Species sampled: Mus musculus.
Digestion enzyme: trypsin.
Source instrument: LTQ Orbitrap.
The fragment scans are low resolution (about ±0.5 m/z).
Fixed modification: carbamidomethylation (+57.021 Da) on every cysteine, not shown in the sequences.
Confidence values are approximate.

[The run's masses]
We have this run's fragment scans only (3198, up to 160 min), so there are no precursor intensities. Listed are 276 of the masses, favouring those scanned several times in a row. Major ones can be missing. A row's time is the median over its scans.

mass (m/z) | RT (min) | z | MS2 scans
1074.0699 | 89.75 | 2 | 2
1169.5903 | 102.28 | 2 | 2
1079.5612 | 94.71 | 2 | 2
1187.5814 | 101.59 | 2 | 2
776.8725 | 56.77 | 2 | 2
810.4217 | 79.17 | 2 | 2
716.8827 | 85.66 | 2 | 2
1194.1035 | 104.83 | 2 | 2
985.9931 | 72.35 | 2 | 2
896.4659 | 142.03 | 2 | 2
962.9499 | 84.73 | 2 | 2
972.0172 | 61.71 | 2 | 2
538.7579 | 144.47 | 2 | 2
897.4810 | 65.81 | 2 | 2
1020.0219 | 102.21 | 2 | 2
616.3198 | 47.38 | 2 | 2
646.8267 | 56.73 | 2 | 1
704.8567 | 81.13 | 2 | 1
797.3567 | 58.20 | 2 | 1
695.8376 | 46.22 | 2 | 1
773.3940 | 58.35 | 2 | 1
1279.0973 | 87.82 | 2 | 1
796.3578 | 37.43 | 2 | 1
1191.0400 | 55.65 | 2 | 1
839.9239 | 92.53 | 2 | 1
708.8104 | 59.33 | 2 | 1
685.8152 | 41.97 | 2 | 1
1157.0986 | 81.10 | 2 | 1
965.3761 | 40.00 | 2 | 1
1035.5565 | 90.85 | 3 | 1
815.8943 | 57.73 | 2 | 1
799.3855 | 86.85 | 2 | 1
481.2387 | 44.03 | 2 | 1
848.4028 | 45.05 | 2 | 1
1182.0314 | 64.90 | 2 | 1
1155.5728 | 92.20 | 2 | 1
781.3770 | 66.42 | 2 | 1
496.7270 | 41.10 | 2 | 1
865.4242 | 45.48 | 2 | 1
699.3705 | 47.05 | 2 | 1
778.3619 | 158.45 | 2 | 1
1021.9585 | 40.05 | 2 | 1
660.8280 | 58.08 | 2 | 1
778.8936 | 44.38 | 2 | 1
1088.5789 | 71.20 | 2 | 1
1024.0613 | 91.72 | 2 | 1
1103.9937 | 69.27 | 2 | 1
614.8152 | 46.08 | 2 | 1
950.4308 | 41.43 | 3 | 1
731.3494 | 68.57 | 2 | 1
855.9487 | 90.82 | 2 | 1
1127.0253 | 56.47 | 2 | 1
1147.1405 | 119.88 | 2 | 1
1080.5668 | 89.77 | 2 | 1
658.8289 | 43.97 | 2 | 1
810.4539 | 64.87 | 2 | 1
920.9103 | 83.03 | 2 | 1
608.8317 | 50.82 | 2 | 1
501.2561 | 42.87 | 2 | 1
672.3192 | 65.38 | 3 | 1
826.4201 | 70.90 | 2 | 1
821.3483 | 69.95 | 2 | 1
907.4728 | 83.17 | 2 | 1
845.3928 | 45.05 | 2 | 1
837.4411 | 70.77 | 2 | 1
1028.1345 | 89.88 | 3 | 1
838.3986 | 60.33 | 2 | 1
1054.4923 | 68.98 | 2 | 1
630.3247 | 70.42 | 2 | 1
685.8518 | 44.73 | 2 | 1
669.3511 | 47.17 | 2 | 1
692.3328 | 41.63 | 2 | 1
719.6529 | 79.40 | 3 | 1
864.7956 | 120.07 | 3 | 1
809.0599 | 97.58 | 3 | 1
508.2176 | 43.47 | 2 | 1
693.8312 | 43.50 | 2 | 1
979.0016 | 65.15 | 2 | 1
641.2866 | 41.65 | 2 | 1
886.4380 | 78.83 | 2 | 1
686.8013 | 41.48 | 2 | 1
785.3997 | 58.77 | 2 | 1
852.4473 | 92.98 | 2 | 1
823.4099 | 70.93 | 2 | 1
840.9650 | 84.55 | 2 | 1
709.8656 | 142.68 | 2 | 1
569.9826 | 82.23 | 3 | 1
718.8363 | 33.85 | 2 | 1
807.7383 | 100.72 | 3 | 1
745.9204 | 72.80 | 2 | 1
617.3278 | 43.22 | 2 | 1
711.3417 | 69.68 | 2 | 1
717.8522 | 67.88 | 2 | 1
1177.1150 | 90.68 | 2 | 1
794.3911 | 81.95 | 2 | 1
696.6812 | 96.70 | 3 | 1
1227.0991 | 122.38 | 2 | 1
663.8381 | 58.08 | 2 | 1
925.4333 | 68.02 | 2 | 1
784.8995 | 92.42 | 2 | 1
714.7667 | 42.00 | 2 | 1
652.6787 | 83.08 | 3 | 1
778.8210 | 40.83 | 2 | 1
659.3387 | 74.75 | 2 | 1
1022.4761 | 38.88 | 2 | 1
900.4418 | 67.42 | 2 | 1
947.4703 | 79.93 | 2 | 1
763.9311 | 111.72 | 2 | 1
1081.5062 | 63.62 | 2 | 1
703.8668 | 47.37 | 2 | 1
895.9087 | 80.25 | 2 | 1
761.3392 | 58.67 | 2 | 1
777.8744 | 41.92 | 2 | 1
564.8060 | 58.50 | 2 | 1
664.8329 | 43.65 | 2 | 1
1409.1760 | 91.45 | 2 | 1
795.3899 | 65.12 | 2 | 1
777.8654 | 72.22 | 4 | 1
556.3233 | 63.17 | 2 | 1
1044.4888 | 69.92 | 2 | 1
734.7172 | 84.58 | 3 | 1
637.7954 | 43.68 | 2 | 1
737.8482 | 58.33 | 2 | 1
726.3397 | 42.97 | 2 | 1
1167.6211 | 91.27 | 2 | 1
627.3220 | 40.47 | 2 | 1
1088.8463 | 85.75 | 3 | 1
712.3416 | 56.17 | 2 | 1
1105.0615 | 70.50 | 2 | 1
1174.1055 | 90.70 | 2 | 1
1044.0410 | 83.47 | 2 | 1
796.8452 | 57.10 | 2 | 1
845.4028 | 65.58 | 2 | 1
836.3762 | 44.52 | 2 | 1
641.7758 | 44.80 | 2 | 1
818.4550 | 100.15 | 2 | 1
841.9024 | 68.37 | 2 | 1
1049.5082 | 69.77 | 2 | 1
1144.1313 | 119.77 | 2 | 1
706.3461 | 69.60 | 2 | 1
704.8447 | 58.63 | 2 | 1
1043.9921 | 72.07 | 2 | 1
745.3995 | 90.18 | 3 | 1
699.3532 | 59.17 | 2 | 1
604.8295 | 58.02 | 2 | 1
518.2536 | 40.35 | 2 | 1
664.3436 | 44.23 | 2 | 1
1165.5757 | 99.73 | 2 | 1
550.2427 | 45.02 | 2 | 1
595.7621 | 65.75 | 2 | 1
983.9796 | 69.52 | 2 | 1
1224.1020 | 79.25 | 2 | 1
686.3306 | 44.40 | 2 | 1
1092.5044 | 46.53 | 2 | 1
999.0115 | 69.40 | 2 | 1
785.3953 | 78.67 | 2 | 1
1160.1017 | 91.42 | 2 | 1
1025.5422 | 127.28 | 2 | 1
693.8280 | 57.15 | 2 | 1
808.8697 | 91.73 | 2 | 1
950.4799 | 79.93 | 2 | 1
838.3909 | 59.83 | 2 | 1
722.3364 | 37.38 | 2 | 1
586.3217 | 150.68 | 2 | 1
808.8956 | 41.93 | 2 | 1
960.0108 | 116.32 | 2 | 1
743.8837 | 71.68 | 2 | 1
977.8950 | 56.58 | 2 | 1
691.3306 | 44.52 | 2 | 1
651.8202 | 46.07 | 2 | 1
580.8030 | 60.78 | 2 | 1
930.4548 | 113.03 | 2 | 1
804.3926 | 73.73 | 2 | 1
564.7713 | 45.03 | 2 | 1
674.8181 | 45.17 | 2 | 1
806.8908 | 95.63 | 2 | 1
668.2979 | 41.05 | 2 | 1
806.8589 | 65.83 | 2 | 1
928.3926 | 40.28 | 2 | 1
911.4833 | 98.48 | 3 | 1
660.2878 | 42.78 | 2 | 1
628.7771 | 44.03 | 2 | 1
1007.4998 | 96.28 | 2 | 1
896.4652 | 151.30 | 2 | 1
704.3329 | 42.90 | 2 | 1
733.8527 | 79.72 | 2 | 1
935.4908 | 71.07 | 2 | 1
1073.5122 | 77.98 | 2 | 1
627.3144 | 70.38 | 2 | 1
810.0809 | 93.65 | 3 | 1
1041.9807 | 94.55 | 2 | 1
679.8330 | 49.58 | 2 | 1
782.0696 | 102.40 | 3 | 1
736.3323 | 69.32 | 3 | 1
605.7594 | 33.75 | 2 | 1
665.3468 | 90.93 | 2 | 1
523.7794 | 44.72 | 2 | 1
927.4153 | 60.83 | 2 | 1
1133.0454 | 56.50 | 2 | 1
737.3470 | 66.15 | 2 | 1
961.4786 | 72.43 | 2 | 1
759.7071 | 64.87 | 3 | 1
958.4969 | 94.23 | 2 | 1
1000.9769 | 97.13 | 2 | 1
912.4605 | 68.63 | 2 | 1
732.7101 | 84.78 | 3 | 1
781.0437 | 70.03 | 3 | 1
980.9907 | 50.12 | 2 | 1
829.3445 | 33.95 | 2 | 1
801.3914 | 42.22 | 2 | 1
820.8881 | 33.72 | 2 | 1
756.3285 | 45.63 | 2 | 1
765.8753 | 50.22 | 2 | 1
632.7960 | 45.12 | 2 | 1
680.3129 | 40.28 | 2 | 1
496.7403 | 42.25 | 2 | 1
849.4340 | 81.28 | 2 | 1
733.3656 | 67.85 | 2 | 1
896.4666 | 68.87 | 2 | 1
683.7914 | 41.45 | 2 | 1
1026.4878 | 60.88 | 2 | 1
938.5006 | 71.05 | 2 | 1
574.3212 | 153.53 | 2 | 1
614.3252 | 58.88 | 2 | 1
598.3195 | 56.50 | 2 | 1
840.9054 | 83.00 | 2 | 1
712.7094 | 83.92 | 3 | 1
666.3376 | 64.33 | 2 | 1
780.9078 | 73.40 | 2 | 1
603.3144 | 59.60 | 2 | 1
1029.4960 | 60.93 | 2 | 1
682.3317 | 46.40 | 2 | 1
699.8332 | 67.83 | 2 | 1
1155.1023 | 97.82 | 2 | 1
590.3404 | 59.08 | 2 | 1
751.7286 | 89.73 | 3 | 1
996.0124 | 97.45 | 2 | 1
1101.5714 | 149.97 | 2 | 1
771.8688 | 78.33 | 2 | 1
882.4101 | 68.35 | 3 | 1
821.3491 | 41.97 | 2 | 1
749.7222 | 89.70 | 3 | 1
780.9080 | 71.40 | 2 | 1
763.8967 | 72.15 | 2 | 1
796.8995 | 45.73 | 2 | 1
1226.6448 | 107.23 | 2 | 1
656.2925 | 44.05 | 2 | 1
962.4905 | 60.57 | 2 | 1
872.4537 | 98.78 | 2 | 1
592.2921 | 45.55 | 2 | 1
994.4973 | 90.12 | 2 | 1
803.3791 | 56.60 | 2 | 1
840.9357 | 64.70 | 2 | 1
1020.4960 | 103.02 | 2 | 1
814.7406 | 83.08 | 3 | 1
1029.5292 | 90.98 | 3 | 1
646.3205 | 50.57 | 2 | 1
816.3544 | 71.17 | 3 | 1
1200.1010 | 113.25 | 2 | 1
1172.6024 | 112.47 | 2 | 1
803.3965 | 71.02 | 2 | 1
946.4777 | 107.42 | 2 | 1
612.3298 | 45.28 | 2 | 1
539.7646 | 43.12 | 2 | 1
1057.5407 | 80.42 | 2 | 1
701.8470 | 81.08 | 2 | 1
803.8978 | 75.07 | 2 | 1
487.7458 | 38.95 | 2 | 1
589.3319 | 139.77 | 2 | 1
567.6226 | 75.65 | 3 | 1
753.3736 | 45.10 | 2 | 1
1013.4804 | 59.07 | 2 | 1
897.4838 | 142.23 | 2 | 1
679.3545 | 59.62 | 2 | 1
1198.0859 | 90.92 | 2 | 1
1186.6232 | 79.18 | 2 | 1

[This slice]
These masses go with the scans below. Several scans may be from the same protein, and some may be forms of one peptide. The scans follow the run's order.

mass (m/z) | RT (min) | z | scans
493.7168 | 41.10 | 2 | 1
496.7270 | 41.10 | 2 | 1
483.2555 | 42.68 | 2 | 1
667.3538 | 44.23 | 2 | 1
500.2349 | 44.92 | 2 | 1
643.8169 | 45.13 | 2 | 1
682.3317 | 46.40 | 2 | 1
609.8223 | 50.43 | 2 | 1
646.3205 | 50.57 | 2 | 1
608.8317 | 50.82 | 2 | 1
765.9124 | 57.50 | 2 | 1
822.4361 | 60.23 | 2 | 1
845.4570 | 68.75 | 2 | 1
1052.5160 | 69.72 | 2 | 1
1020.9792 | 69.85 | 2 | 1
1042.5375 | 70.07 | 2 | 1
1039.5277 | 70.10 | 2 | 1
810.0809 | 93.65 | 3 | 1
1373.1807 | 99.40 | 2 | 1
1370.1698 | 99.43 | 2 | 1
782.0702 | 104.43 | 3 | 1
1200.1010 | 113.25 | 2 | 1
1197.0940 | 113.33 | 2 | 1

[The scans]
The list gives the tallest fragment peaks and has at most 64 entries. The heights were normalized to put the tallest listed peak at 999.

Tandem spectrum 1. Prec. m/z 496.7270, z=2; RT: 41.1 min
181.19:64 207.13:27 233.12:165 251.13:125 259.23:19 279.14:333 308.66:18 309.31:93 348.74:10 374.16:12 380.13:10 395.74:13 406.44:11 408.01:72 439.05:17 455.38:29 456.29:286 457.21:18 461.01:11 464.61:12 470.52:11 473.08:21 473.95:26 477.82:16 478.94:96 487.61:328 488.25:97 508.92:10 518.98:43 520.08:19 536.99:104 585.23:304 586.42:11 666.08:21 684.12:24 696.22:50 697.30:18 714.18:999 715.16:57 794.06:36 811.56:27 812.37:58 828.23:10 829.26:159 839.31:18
Putative peptide: YDEEFQR[Label:13C(6)] [99%]
Peak annotations:
181.19 → y1 +R[Label:13C(6)]
309.31 → y2 +Q
456.29 → y3 +F
585.23 → y4 +E
714.18 → y5 +E
829.26 → y6 +D
279.14 → b2 +YD
408.01 → b3 +E
536.99 → b4 +E
684.12 → b5 +F
696.22 → y5-H2O
518.98 → b4-H2O
666.08 → b5-H2O
794.06 → b6-H2O
251.13 → a2
487.61 → p-H2O^2
457.21 → y3 isotope
520.08 → b4-H2O isotope
586.42 → y4 isotope
715.16 → y5 isotope

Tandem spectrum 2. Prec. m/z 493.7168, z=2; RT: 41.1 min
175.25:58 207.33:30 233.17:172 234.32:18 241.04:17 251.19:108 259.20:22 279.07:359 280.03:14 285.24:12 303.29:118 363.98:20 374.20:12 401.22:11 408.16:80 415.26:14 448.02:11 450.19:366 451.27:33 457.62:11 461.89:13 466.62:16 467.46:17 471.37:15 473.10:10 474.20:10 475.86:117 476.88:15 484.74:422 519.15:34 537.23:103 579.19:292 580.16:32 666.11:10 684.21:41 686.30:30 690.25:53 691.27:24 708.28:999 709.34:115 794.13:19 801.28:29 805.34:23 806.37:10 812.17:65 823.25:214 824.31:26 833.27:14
Relative to scan 1, the neutral mass is about 6.02 Da lighter. The peaks in common include scan 1's b2, b3, b4 and b5. Moved by the same mass: scan 1's y1 to 175.25, y2 to 303.29, y3 to 450.19, y4 to 579.19, y5 to 708.28.
Putative peptide: YDEEFQR [99%]
Peak annotations:
175.25 → y1 +R
303.29 → y2 +Q
450.19 → y3 +F
579.19 → y4 +E
708.28 → y5 +E
823.25 → y6 +D
279.07 → b2 +YD
408.16 → b3 +E
537.23 → b4 +E
684.21 → b5 +F
812.17 → b6 +Q
690.25 → y5-H2O
805.34 → y6-H2O
519.15 → b4-H2O
251.19 → a2
484.74 → p-H2O^2
451.27 → y3 isotope
580.16 → y4 isotope
709.34 → y5 isotope
824.31 → y6 isotope

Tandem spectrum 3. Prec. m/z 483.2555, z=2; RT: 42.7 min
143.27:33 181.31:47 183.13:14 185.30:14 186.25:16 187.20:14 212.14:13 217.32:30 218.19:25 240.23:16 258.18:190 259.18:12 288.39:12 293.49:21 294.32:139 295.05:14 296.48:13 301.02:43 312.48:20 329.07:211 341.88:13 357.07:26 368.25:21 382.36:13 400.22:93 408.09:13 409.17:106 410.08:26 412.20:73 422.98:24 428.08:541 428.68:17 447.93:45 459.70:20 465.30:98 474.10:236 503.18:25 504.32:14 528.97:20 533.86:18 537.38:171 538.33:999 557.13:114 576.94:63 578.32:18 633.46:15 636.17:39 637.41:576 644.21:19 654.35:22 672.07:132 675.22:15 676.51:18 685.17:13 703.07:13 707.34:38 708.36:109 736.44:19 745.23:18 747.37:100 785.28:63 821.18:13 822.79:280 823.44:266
Putative peptide: AADAVEDLR[Label:13C(6)] [99%]
Peak annotations:
181.31 → y1 +R[Label:13C(6)]
294.32 → y2 +L
409.17 → y3 +D
538.33 → y4 +E
637.41 → y5 +V
708.36 → y6 +A
823.44 → y7 +D
412.20 → y7^2
447.93 → y8^2 +A
143.27 → b2 +AA
258.18 → b3 +D
329.07 → b4 +A
428.08 → b5 +V
557.13 → b6 +E
672.07 → b7 +D
785.28 → b8 +L
654.35 → b7-H2O
301.02 → a4
400.22 → a5
474.10 → p-H2O^2

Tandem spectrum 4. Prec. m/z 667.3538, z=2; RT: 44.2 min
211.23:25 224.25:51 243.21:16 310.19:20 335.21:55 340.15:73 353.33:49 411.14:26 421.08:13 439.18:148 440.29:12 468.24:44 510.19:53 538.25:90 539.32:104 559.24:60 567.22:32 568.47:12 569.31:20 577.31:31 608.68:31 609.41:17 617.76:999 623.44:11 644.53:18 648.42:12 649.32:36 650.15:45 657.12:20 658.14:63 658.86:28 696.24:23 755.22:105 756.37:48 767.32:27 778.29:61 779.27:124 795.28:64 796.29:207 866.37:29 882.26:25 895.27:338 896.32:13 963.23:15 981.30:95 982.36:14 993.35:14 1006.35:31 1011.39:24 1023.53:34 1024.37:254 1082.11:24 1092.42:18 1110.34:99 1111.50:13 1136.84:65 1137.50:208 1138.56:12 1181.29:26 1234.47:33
Putative peptide: VPLEVQEADEAK[Label:13C(6)] [99%]
Peak annotations:
224.25 → y2 +AK[Label:13C(6)]
353.33 → y3 +E
468.24 → y4 +D
539.32 → y5 +A
796.29 → y7 +QE
895.27 → y8 +V
1024.37 → y9 +E
1137.50 → y10 +L
569.31 → y10^2
1234.47 → y11 +P
617.76 → y11^2
310.19 → b3 +VPL
439.18 → b4 +E
538.25 → b5 +V
795.28 → b7 +QE
866.37 → b8 +A
981.30 → b9 +D
1110.34 → b10 +E
650.15 → y6-H2O
779.27 → y7-NH3
1006.35 → y9-H2O
649.32 → b6-NH3
411.14 → a4
510.19 → a5
767.32 → a7
440.29 → b4 isotope
896.32 → y8 isotope
982.36 → b9 isotope
1111.50 → b10 isotope
1138.56 → y10 isotope

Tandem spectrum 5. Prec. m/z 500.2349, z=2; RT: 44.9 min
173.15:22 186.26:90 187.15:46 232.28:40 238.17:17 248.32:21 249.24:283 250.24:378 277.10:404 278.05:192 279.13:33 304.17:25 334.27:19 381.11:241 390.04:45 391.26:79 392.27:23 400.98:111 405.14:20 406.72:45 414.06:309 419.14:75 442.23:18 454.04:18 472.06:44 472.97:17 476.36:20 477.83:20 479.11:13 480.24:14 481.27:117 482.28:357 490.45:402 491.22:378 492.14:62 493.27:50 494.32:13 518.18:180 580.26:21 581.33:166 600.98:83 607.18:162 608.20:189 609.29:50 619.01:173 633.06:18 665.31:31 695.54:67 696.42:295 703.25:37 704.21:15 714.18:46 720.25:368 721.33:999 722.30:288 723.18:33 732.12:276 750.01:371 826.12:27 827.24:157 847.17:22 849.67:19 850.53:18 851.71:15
Putative peptide: GDMDVTMPK[Label:13C(6)] [99%]
Peak annotations:
250.24 → y2 +PK[Label:13C(6)]
381.11 → y3 +M
482.28 → y4 +T
581.33 → y5 +V
696.42 → y6 +D
827.24 → y7 +M
414.06 → y7^2
173.15 → b2 +GD
304.17 → b3 +M
419.14 → b4 +D
518.18 → b5 +V
619.01 → b6 +T
847.17 → b8 +MP
232.28 → y2-H2O
400.98 → b4-H2O
732.12 → b7-H2O

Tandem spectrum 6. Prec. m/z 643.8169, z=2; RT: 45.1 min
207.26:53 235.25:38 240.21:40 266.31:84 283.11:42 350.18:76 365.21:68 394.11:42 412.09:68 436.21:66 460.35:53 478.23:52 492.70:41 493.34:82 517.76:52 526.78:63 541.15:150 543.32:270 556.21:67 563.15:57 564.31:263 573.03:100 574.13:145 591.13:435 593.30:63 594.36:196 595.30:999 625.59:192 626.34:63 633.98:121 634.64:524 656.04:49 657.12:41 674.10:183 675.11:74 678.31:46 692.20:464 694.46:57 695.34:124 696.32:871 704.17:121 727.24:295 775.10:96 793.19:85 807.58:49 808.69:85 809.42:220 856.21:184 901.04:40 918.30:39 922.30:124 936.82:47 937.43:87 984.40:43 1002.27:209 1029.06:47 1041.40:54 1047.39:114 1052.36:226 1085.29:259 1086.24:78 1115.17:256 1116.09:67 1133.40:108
Putative peptide: SFDQLTPEESK[Label:13C(6)] [99%]
Peak annotations:
240.21 → y2 +SK[Label:13C(6)]
595.30 → y5 +PEE
696.32 → y6 +T
809.42 → y7 +L
937.43 → y8 +Q
1052.36 → y9 +D
526.78 → y9^2
350.18 → b3 +SFD
478.23 → b4 +Q
591.13 → b5 +L
692.20 → b6 +T
918.30 → b8 +PE
1047.39 → b9 +E
678.31 → y6-H2O
574.13 → b5-NH3
674.10 → b6-H2O
563.15 → a5
634.64 → p-H2O^2

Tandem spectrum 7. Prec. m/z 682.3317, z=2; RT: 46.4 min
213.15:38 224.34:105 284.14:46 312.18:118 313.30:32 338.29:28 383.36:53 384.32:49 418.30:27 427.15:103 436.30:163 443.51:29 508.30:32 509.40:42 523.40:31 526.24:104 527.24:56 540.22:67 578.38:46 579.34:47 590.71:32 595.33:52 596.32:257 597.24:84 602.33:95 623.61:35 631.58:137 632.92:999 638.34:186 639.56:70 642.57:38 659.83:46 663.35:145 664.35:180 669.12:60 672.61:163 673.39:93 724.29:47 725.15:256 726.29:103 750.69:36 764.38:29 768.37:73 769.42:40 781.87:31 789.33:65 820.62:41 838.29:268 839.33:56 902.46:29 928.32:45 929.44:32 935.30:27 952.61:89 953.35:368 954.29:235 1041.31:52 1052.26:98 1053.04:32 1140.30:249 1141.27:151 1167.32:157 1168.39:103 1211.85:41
Putative peptide: VPDVDLECPDAK[Label:13C(6)] [99%]
Peak annotations:
224.34 → y2 +AK[Label:13C(6)]
436.30 → y4 +PD
596.32 → y5 +C
725.15 → y6 +E
838.29 → y7 +L
953.35 → y8 +D
1052.26 → y9 +V
1167.32 → y10 +D
632.92 → y11^2 +P
312.18 → b3 +VPD
526.24 → b5 +VD
768.37 → b7 +LE
928.32 → b8 +C
1140.30 → b10 +PD
418.30 → y4-H2O
935.30 → y8-H2O
508.30 → b5-H2O
284.14 → a3
597.24 → y5 isotope
726.29 → y6 isotope
769.42 → b7 isotope
839.33 → y7 isotope
929.44 → b8 isotope
954.29 → y8 isotope
1141.27 → b10 isotope
1168.39 → y10 isotope

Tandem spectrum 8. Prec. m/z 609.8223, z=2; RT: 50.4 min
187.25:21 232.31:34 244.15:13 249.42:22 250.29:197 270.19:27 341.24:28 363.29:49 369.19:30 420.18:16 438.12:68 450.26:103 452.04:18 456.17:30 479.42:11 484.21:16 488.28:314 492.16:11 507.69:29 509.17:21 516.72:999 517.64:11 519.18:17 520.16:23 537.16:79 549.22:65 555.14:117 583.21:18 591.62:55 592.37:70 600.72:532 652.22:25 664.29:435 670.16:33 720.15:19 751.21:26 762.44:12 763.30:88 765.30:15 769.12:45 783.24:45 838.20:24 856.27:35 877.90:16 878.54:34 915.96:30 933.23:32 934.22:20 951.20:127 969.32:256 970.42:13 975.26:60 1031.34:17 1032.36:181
Putative peptide: GEGPDVDVSLPK[Label:13C(6)] [99%]
Peak annotations:
250.29 → y2 +PK[Label:13C(6)]
363.29 → y3 +L
450.26 → y4 +S
549.22 → y5 +V
664.29 → y6 +D
763.30 → y7 +V
878.54 → y8 +D
488.28 → y9^2 +P
1032.36 → y10 +G
516.72 → y10^2
341.24 → b4
456.17 → b5 +D
555.14 → b6 +V
670.16 → b7 +D
769.12 → b8 +V
856.27 → b9 +S
969.32 → b10 +L
438.12 → b5-H2O
537.16 → b6-H2O
652.22 → b7-H2O
751.21 → b8-H2O
838.20 → b9-H2O
951.20 → b10-H2O
600.72 → p-H2O^2
970.42 → b10 isotope

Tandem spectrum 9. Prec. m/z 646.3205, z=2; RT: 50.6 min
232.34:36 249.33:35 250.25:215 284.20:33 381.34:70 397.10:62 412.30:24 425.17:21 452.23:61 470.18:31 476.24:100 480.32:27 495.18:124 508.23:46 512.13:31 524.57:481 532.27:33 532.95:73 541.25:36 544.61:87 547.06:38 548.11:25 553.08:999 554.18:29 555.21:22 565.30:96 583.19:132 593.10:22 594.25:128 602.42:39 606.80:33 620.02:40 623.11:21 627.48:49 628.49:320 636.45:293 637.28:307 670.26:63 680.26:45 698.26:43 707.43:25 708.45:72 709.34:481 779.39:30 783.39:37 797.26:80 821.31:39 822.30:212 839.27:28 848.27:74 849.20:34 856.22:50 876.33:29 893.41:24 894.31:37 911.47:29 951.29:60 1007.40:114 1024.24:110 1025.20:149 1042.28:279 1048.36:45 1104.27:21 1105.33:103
Putative peptide: GEGPELDVNMPK[Label:13C(6)] [99%]
Peak annotations:
250.25 → y2 +PK[Label:13C(6)]
381.34 → y3 +M
495.18 → y4 +N
594.25 → y5 +V
709.34 → y6 +D
822.30 → y7 +L
951.29 → y8 +E
476.24 → y8^2
1048.36 → y9 +P
524.57 → y9^2
1105.33 → y10 +G
553.08 → y10^2
470.18 → b5
583.19 → b6 +L
698.26 → b7 +D
797.26 → b8 +V
911.47 → b9 +N
1042.28 → b10 +M
452.23 → b5-H2O
565.30 → b6-H2O
680.26 → b7-H2O
779.39 → b8-H2O
893.41 → b9-H2O
894.31 → b9-NH3
1024.24 → b10-H2O
1025.20 → b10-NH3
670.26 → a7
637.28 → p-H2O^2

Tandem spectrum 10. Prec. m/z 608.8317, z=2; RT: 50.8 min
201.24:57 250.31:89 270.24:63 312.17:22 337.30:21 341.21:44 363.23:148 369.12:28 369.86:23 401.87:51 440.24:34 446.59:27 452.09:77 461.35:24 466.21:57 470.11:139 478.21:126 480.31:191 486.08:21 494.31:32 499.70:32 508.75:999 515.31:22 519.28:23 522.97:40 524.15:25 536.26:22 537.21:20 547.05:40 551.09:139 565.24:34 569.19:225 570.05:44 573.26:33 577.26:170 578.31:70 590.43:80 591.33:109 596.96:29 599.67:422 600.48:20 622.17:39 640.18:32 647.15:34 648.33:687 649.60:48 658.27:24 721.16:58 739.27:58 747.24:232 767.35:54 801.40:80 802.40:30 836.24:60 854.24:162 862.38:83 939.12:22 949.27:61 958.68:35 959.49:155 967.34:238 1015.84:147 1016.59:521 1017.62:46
Putative peptide: AEGPDVAVDLPK[Label:13C(6)] [99%]
Peak annotations:
363.23 → y3 +LPK[Label:13C(6)]
478.21 → y4 +D
577.26 → y5 +V
648.33 → y6 +A
862.38 → y8 +DV
959.49 → y9 +P
480.31 → y9^2
1016.59 → y10 +G
508.75 → y10^2
573.26 → y11^2 +E
470.11 → b5
569.19 → b6 +V
640.18 → b7 +A
739.27 → b8 +V
854.24 → b9 +D
967.34 → b10 +L
452.09 → b5-H2O
551.09 → b6-H2O
622.17 → b7-H2O
836.24 → b9-H2O
599.67 → p-H2O^2
570.05 → b6 isotope
578.31 → y5 isotope
1017.62 → y10 isotope

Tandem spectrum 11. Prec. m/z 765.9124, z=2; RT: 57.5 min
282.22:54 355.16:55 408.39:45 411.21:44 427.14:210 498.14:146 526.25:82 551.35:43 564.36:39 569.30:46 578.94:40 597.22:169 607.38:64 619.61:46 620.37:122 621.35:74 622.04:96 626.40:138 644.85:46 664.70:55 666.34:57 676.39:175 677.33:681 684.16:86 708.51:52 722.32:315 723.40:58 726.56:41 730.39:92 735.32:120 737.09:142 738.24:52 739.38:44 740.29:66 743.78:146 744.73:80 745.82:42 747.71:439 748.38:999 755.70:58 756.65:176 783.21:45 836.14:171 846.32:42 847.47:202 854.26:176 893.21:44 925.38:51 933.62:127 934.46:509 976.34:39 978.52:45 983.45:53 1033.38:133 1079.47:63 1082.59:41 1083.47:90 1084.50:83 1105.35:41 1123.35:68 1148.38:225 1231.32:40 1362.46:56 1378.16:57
Putative peptide: APDVDVSVAGPDAALK[Label:13C(6)] [99%]
Peak annotations:
620.37 → y6
677.33 → y7 +G
748.38 → y8 +A
847.47 → y9 +V
934.46 → y10 +S
498.14 → b5
597.22 → b6 +V
684.16 → b7 +S
783.21 → b8 +V
854.26 → b9 +A
1123.35 → b12 +GPD
666.34 → b7-H2O
355.16 → a4
569.30 → a6
730.39 → y8-H2O or y15^2
756.65 → p-H2O^2

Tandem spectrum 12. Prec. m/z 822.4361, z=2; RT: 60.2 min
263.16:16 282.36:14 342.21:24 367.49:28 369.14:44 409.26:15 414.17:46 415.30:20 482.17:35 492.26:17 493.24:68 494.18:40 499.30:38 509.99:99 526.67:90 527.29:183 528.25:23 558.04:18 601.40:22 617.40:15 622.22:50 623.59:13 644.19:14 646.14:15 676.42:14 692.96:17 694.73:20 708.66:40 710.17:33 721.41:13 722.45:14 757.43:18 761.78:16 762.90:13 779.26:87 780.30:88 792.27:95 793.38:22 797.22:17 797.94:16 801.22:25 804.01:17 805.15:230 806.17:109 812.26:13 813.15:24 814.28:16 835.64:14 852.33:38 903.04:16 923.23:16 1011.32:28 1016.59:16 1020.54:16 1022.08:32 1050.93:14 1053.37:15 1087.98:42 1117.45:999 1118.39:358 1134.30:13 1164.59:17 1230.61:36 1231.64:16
Putative peptide: LDANIPEVAVEGPEGK[Label:13C(6)] [99%]
Peak annotations:
493.24 → y5
622.22 → y6 +E
792.27 → y8 +AV
1117.45 → y11 +PEV
1230.61 → y12 +I
414.17 → b4
527.29 → b5 +I
852.33 → b8 +PEV
509.99 → b5-NH3
499.30 → a5
528.25 → b5 isotope
793.38 → y8 isotope
1118.39 → y11 isotope
1231.64 → y12 isotope

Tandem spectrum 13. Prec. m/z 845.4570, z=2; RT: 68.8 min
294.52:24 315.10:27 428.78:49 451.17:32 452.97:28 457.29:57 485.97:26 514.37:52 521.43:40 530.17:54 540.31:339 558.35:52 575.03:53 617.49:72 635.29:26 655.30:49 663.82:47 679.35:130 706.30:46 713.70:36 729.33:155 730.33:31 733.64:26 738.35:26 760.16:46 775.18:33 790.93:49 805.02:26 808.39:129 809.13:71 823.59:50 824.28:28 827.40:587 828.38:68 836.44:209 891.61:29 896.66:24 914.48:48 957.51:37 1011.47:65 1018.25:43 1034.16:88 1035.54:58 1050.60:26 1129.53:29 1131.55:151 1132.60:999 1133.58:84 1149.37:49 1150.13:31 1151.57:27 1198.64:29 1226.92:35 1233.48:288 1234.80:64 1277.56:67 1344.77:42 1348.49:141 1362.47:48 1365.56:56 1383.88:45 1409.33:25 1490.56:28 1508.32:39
Putative peptide: VDIETPNLEGTLTGPK[Label:13C(6)] [99%]
Peak annotations:
521.43 → y5
679.35 → y7 +GT
808.39 → y8 +E
1035.54 → y10 +NL
1132.60 → y11 +P
1233.48 → y12 +T
617.49 → y12^2
738.35 → y14^2 +IE
457.29 → b4
655.30 → b6 +TP
1011.47 → b9 +NLE
1344.77 → y13-H2O
729.33 → y14-H2O^2
540.31 → b5-H2O
1050.60 → b10-H2O
1151.57 → b11-H2O
1365.56 → b13-H2O
530.17 → a5
836.44 → p-H2O^2
1133.58 → y11 isotope

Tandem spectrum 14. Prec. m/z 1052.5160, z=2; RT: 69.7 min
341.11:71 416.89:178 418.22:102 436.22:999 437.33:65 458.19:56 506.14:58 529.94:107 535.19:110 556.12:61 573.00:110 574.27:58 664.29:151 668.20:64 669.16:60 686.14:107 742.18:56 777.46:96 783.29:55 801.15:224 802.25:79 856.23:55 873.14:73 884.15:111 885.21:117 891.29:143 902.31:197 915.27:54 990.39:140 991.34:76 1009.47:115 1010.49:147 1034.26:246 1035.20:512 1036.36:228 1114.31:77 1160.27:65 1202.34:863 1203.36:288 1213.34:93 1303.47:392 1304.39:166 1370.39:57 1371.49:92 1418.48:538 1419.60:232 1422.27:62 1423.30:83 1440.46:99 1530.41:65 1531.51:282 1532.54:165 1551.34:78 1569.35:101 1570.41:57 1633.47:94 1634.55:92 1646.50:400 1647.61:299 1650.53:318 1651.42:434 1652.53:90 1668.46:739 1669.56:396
Putative peptide: CPTVDIDTPDVNIEVPEGK[Label:13C(6)] [99%]
Peak annotations:
436.22 → y4
535.19 → y5 +V
664.29 → y6 +E
777.46 → y7 +I
891.29 → y8 +N
990.39 → y9 +V
1202.34 → y11 +PD
1303.47 → y12 +T
1418.48 → y13 +D
1531.51 → y14 +I
1646.50 → y15 +D
458.19 → b4
573.00 → b5 +D
686.14 → b6 +I
801.15 → b7 +D
902.31 → b8 +T
1114.31 → b10 +PD
1213.34 → b11 +V
1440.46 → b13 +NI
1569.35 → b14 +E
1668.46 → b15 +V
341.11 → b3-H2O
668.20 → b6-H2O
783.29 → b7-H2O
884.15 → b8-H2O
1422.27 → b13-H2O
1423.30 → b13-NH3
1551.34 → b14-H2O
1650.53 → b15-H2O
437.33 → y4 isotope
802.25 → b7 isotope
991.34 → y9 isotope
1203.36 → y11 isotope
1304.39 → y12 isotope
1419.60 → y13 isotope
1532.54 → y14 isotope
1570.41 → b14 isotope
1647.61 → y15 isotope
1669.56 → b15 isotope

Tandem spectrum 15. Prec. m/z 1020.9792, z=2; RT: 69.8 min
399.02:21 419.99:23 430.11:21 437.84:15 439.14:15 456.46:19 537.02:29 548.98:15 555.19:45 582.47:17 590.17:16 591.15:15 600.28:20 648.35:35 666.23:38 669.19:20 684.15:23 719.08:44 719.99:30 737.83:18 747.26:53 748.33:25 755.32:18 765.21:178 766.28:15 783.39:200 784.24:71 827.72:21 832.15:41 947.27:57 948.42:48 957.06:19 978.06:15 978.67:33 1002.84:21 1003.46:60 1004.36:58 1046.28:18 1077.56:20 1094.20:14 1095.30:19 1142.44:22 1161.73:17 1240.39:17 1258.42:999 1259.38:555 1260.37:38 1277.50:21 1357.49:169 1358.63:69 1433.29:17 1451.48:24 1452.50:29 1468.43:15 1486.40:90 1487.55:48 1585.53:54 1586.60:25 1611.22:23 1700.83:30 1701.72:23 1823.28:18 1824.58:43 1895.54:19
Putative peptide: GPSVDVEVPDVDLECPDAK [99%]
Peak annotations:
430.11 → y4
590.17 → y5 +C
719.08 → y6 +E
832.15 → y7 +L
947.27 → y8 +D
1258.42 → y11 +PDV
1357.49 → y12 +V
1486.40 → y13 +E
1585.53 → y14 +V
1700.83 → y15 +D
555.19 → b6
684.15 → b7 +E
783.39 → b8 +V
1451.48 → b14
537.02 → b6-H2O
666.23 → b7-H2O
765.21 → b8-H2O
766.28 → b8-H2O isotope
784.24 → b8 isotope
1259.38 → y11 isotope
1358.63 → y12 isotope
1487.55 → y13 isotope
1586.60 → y14 isotope
1701.72 → y15 isotope

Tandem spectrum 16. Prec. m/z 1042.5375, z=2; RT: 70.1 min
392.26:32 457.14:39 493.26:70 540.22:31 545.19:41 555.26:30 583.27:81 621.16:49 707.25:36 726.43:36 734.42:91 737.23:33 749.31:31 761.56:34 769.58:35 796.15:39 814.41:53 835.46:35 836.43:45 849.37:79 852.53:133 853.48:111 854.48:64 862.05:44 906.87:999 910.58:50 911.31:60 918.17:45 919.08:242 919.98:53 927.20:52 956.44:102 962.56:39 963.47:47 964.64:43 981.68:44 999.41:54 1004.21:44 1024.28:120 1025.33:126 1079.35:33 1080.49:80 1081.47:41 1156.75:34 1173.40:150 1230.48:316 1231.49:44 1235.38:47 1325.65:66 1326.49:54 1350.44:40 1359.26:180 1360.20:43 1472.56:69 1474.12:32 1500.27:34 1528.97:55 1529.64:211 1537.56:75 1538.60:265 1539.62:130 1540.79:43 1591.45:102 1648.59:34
Putative peptide: GDVPSVGLEGPNIDLQGPEGK[Label:13C(6)] [99%]
Peak annotations:
493.26 → y5
621.16 → y6 +Q
734.42 → y7 +L
849.37 → y8 +D
962.56 → y9 +I
1173.40 → y11 +PN
1230.48 → y12 +G
1359.26 → y13 +E
1472.56 → y14 +L
1529.64 → y15 +G
906.87 → y18^2 +PSV
956.44 → y19^2 +V
555.26 → b6
911.31 → b10
1235.38 → b13 +PNI
1350.44 → b14 +D
1591.45 → b16 +LQ
1648.59 → b17 +G
707.25 → b8-H2O
836.43 → b9-H2O
1231.49 → y12 isotope
1360.20 → y13 isotope

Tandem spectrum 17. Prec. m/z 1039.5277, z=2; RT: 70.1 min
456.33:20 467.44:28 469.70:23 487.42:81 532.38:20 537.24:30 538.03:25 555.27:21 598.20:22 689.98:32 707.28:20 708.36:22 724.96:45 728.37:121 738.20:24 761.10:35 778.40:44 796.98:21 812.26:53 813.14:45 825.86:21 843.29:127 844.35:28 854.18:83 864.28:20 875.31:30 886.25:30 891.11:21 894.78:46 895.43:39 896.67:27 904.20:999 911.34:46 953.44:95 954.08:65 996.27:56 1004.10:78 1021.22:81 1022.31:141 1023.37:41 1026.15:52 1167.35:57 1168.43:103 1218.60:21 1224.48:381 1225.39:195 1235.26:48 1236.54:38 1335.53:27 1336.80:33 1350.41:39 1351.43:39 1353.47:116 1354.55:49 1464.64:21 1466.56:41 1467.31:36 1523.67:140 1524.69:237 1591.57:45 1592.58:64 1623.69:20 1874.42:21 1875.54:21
Compared with scan 16, the neutral mass is about 6.02 Da lighter. The peaks in common include scan 16's b6, b10, b14 and b16. Moved by the same mass: that scan's y5 to 487.42, y7 to 728.37, y8 to 843.29, y11 to 1167.35, y12 to 1224.48.
Putative peptide: GDVPSVGLEGPNIDLQGPEGK [99%]
Peak annotations:
487.42 → y5
728.37 → y7 +LQ
843.29 → y8 +D
1167.35 → y11 +PNI
1224.48 → y12 +G
1353.47 → y13 +E
1466.56 → y14 +L
1523.67 → y15 +G
904.20 → y18^2 +PSV
953.44 → y19^2 +V
456.33 → b5
555.27 → b6 +V
854.18 → b9 +GLE
911.34 → b10 +G
1350.41 → b14
1591.57 → b16 +LQ
598.20 → y6-NH3
1335.53 → y13-H2O
537.24 → b6-H2O
707.28 → b8-H2O
1218.60 → b13-NH3
844.35 → y8 isotope
1225.39 → y12 isotope
1351.43 → b14 isotope
1354.55 → y13 isotope

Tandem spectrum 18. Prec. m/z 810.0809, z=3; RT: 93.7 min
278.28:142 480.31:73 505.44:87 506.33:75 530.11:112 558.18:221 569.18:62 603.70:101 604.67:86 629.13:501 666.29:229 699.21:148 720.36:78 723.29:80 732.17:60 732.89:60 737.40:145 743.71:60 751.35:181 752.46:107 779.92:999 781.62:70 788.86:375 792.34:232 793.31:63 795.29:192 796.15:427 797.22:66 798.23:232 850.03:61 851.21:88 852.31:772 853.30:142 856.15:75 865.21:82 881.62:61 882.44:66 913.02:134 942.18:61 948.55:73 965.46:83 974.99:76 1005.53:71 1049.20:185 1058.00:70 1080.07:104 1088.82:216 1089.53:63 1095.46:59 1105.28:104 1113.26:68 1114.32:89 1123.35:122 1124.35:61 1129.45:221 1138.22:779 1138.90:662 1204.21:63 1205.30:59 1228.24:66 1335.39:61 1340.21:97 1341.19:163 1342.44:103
Putative peptide: AEISNAIDQYVTGTIGEGEDLVK[Label:13C(6)] [99%]
Peak annotations:
480.31 → y4
666.29 → y6 +GE
795.29 → y7 +E
852.31 → y8 +G
965.46 → y9 +I
1123.35 → y11 +GT
743.71 → y14^2 +YVT
865.21 → y16^2 +DQ
1058.00 → y20^2
1114.32 → y21^2 +I
699.21 → b7
732.17 → b14^2
788.86 → b15^2 +I
974.99 → b19^2
1088.82 → b21^2 +DL
1138.22 → b22^2 +V
603.70 → y12-H2O^2
913.02 → y17-H2O^2
1005.53 → y19-H2O^2
569.18 → b6-NH3
723.29 → b14-H2O^2
779.92 → b15-H2O^2
1080.07 → b21-H2O^2
1129.45 → b22-H2O^2
558.18 → a6
853.30 → y8 isotope
1124.35 → y11 isotope

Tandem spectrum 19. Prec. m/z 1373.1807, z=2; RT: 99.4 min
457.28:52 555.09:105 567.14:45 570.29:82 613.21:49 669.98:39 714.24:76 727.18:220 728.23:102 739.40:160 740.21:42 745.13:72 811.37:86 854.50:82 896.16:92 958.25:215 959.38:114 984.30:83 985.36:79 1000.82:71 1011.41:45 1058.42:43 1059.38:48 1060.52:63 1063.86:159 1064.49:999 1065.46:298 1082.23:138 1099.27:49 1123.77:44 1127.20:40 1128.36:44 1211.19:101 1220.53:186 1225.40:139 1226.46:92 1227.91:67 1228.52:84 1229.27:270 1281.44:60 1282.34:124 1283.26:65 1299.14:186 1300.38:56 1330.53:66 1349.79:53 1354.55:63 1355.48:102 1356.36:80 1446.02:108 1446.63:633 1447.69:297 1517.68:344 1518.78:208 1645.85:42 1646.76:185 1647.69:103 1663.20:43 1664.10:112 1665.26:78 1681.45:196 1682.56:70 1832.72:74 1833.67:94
Putative peptide: QCPIMDPAWEAPEGVPIDAIIFGGR[Label:13C(6)] [99%]
Peak annotations:
555.09 → y5
739.40 → y7 +AI
854.50 → y8 +D
1064.49 → y10 +PI
1220.53 → y12 +GV
1446.63 → y14 +PE
1517.68 → y15 +A
1646.76 → y16 +E
1832.72 → y17 +W
1000.82 → y19^2 +PA
1058.42 → y20^2 +D
1229.27 → y23^2 +PIM
745.13 → b6
1099.27 → b9 +PAW
1681.45 → b15
613.21 → b5-NH3
727.18 → b6-H2O
896.16 → b8-NH3
1082.23 → b9-NH3
1211.19 → b10-NH3
1281.44 → b11-H2O
1282.34 → b11-NH3
728.23 → b6-H2O isotope
740.21 → y7 isotope
1065.46 → y10 isotope
1283.26 → b11-NH3 isotope
1447.69 → y14 isotope
1518.78 → y15 isotope
1647.69 → y16 isotope
1682.56 → b15 isotope
1833.67 → y17 isotope

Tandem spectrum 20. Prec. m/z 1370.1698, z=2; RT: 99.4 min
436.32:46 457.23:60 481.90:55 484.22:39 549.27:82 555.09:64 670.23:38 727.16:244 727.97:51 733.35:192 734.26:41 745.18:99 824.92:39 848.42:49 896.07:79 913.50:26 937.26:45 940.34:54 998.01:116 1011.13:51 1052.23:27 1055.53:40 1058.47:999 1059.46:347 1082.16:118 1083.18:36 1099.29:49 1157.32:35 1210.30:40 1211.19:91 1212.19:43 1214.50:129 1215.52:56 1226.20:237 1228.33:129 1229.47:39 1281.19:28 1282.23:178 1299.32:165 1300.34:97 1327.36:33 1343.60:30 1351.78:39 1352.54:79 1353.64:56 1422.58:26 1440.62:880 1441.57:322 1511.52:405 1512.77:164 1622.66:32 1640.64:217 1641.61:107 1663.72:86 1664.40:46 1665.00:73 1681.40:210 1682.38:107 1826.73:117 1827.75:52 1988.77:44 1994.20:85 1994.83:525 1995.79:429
Against scan 19, this peptide measures about 6.02 Da lighter. The peaks in common include that scan's b6 and b9. Moved by the same mass: that scan's y5 to 549.27, y7 to 733.35, y8 to 848.42, y10 to 1058.47, y12 to 1214.50.
Putative peptide: QCPIMDPAWEAPEGVPIDAIIFGGR [99%]
Peak annotations:
549.27 → y5
733.35 → y7 +AI
848.42 → y8 +D
1058.47 → y10 +PI
1214.50 → y12 +GV
1343.60 → y13 +E
1440.62 → y14 +P
1511.52 → y15 +A
1640.64 → y16 +E
1826.73 → y17 +W
1994.83 → y19 +PA
998.01 → y19^2
1055.53 → y20^2 +D
1226.20 → y23^2 +PIM
745.18 → b6
1099.29 → b9 +PAW
1228.33 → b10 +E
1299.32 → b11 +A
1422.58 → y14-H2O
1622.66 → y16-H2O
940.34 → y18-H2O^2
481.90 → b4-NH3
727.16 → b6-H2O
896.07 → b8-NH3
1082.16 → b9-NH3
1210.30 → b10-H2O
1211.19 → b10-NH3
1282.23 → b11-NH3
1664.40 → b15-NH3
1988.77 → b18-H2O
734.26 → y7 isotope
1059.46 → y10 isotope
1083.18 → b9-NH3 isotope
1212.19 → b10-NH3 isotope
1215.52 → y12 isotope
1229.47 → b10 isotope
1300.34 → b11 isotope
1441.57 → y14 isotope
1641.61 → y16 isotope
1827.75 → y17 isotope
1995.79 → y19 isotope

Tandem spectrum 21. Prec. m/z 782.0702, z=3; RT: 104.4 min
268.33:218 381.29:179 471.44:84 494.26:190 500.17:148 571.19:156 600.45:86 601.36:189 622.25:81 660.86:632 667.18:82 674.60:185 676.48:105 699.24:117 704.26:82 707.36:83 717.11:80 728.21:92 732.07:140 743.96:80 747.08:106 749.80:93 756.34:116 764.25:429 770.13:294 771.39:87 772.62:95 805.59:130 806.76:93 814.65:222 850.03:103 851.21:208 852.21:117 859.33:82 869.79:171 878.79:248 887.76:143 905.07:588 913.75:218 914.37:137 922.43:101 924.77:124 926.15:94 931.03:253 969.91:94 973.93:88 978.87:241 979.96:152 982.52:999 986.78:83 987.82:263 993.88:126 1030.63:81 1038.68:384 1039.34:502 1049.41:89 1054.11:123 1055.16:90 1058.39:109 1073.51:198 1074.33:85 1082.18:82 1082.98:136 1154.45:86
Putative peptide: EVAAFAQFGSDLDAATQQLLSR[Label:13C(6)] [99%]
Peak annotations:
268.33 → y2 +SR[Label:13C(6)]
381.29 → y3 +L
494.26 → y4 +L
622.25 → y5 +Q
922.43 → y8 +ATQ
814.65 → y15^2
878.79 → y16^2 +Q
987.82 → y18^2 +FA
1058.39 → y20^2 +AA
676.48 → b13^2
926.15 → b18^2
982.52 → b19^2 +L
1039.34 → b20^2 +L
905.07 → y17-H2O^2
500.17 → b5-H2O
571.19 → b6-H2O
699.24 → b7-H2O

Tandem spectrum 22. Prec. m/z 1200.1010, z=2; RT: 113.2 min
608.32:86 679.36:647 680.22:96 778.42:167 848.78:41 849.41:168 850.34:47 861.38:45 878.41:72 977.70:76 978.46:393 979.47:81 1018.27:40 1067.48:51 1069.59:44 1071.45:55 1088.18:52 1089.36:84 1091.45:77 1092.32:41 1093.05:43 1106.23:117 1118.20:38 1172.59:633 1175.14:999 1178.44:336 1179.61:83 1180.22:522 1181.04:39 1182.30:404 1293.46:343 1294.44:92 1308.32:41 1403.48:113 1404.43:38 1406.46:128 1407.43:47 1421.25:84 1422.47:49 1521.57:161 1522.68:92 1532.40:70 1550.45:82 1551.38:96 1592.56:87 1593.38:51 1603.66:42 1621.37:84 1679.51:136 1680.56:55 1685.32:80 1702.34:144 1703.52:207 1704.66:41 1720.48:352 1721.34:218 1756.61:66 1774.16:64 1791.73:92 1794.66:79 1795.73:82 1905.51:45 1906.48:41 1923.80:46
Putative peptide: NFLTEDSADLDSIEAVANEVLK[Label:13C(6)] [99%]
Peak annotations:
608.32 → y5
679.36 → y6 +A
778.42 → y7 +V
849.41 → y8 +A
978.46 → y9 +E
1091.45 → y10 +I
1178.44 → y11 +S
1293.46 → y12 +D
1406.46 → y13 +L
1521.57 → y14 +D
1592.56 → y15 +A
1679.51 → y16 +S
1794.66 → y17 +D
1923.80 → y18 +E
1069.59 → y20^2 +LT
878.41 → b8
1106.23 → b10 +DL
1308.32 → b12 +DS
1421.25 → b13 +I
1550.45 → b14 +E
1621.37 → b15 +A
1720.48 → b16 +V
1791.73 → b17 +A
1905.51 → b18 +N
1088.18 → b10-H2O
1089.36 → b10-NH3
1403.48 → b13-H2O
1532.40 → b14-H2O
1603.66 → b15-H2O
1703.52 → b16-NH3
680.22 → y6 isotope
850.34 → y8 isotope
979.47 → y9 isotope
1092.32 → y10 isotope
1179.61 → y11 isotope
1294.44 → y12 isotope
1407.43 → y13 isotope
1522.68 → y14 isotope
1551.38 → b14 isotope
1593.38 → y15 isotope
1680.56 → y16 isotope
1704.66 → b16-NH3 isotope
1721.34 → b16 isotope
1795.73 → y17 isotope
1906.48 → b18 isotope

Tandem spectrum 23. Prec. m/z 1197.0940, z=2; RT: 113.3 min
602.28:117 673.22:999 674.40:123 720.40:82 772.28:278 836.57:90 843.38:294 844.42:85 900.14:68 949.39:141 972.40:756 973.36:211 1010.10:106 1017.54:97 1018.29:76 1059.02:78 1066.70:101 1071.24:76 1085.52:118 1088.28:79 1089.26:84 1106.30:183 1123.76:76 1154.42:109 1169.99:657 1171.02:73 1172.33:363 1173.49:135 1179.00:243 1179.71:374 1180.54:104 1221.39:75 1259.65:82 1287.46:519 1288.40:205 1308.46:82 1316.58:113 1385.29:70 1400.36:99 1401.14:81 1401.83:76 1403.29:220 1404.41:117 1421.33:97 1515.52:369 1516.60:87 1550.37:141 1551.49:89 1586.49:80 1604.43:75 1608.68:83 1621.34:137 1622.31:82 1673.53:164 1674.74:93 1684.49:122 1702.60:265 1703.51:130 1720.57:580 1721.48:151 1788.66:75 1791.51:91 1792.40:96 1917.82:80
Compared with scan 22, this peptide measures about 6.01 Da lighter. The peaks in common include that scan's b10, b12, b13, b14, b15, b16 and b17. Shifted by that mass: scan 22's y5 to 602.28, y6 to 673.22, y7 to 772.28, y8 to 843.38, y9 to 972.40.
Putative peptide: NFLTEDSADLDSIEAVANEVLK [99%]
Peak annotations:
602.28 → y5
673.22 → y6 +A
772.28 → y7 +V
843.38 → y8 +A
972.40 → y9 +E
1085.52 → y10 +I
1172.33 → y11 +S
1287.46 → y12 +D
1400.36 → y13 +L
1515.52 → y14 +D
1586.49 → y15 +A
1673.53 → y16 +S
1788.66 → y17 +D
1917.82 → y18 +E
1010.10 → y19^2 +T
1106.30 → b10
1221.39 → b11 +D
1308.46 → b12 +S
1421.33 → b13 +I
1550.37 → b14 +E
1621.34 → b15 +A
1720.57 → b16 +V
1791.51 → b17 +A
1154.42 → y11-H2O
1088.28 → b10-H2O
1089.26 → b10-NH3
1403.29 → b13-H2O
1604.43 → b15-NH3
1702.60 → b16-H2O
674.40 → y6 isotope
844.42 → y8 isotope
973.36 → y9 isotope
1173.49 → y11 isotope
1288.40 → y12 isotope
1516.60 → y14 isotope
1551.49 → b14 isotope
1622.31 → b15 isotope
1721.48 → b16 isotope
1792.40 → b17 isotope

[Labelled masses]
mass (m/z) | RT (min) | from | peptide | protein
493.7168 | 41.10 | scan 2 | YDEEFQR | Cse1l
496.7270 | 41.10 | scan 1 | YDEEFQR[Label:13C(6)] | Cse1l
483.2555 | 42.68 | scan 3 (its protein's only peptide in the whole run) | AADAVEDLR[Label:13C(6)] | Pacsin2 (rests on one peptide)
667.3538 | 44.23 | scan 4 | VPLEVQEADEAK[Label:13C(6)] | Vars1
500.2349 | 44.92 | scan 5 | GDMDVTMPK[Label:13C(6)] | Ahnak
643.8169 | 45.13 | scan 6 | SFDQLTPEESK[Label:13C(6)] | Calu
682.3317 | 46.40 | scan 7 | VPDVDLECPDAK[Label:13C(6)] | Ahnak
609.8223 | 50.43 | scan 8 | GEGPDVDVSLPK[Label:13C(6)] | Ahnak
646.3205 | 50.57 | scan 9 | GEGPELDVNMPK[Label:13C(6)] | Ahnak
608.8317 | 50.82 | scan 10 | AEGPDVAVDLPK[Label:13C(6)] | Ahnak
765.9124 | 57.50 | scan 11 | APDVDVSVAGPDAALK[Label:13C(6)] | Ahnak
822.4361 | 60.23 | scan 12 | LDANIPEVAVEGPEGK[Label:13C(6)] | Ahnak
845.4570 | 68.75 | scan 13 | VDIETPNLEGTLTGPK[Label:13C(6)] | Ahnak
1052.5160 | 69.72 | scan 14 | CPTVDIDTPDVNIEVPEGK[Label:13C(6)] | Ahnak
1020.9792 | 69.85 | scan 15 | GPSVDVEVPDVDLECPDAK | Ahnak
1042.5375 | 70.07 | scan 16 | GDVPSVGLEGPNIDLQGPEGK[Label:13C(6)] | Ahnak
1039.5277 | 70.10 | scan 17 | GDVPSVGLEGPNIDLQGPEGK | Ahnak
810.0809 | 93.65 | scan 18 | AEISNAIDQYVTGTIGEGEDLVK[Label:13C(6)] | Atic
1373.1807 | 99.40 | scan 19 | QCPIMDPAWEAPEGVPIDAIIFGGR[Label:13C(6)] | Pck2
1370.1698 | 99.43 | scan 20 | QCPIMDPAWEAPEGVPIDAIIFGGR | Pck2
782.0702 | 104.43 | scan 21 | EVAAFAQFGSDLDAATQQLLSR[Label:13C(6)] | Atp5f1a
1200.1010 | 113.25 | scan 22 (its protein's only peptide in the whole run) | NFLTEDSADLDSIEAVANEVLK[Label:13C(6)] | Lamb1 (rests on one peptide)
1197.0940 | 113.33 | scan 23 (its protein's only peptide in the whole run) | NFLTEDSADLDSIEAVANEVLK | Lamb1 (rests on one peptide)

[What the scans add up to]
- Scans 5, 7, 8, 9, 10, 11, 12, 13, 14, 15, 16 and 17: 11 peptides of AHNAK nucleoprotein (Ahnak, E9Q616). These scans cover residues 547-562, 1012-1023, 1140-1151, 1781-1789, 1938-1949, 1998-2016, 2337-2352, 3217-3228, 4201-4219, 4837-4852 and 4990-5010 of its 5656 residues.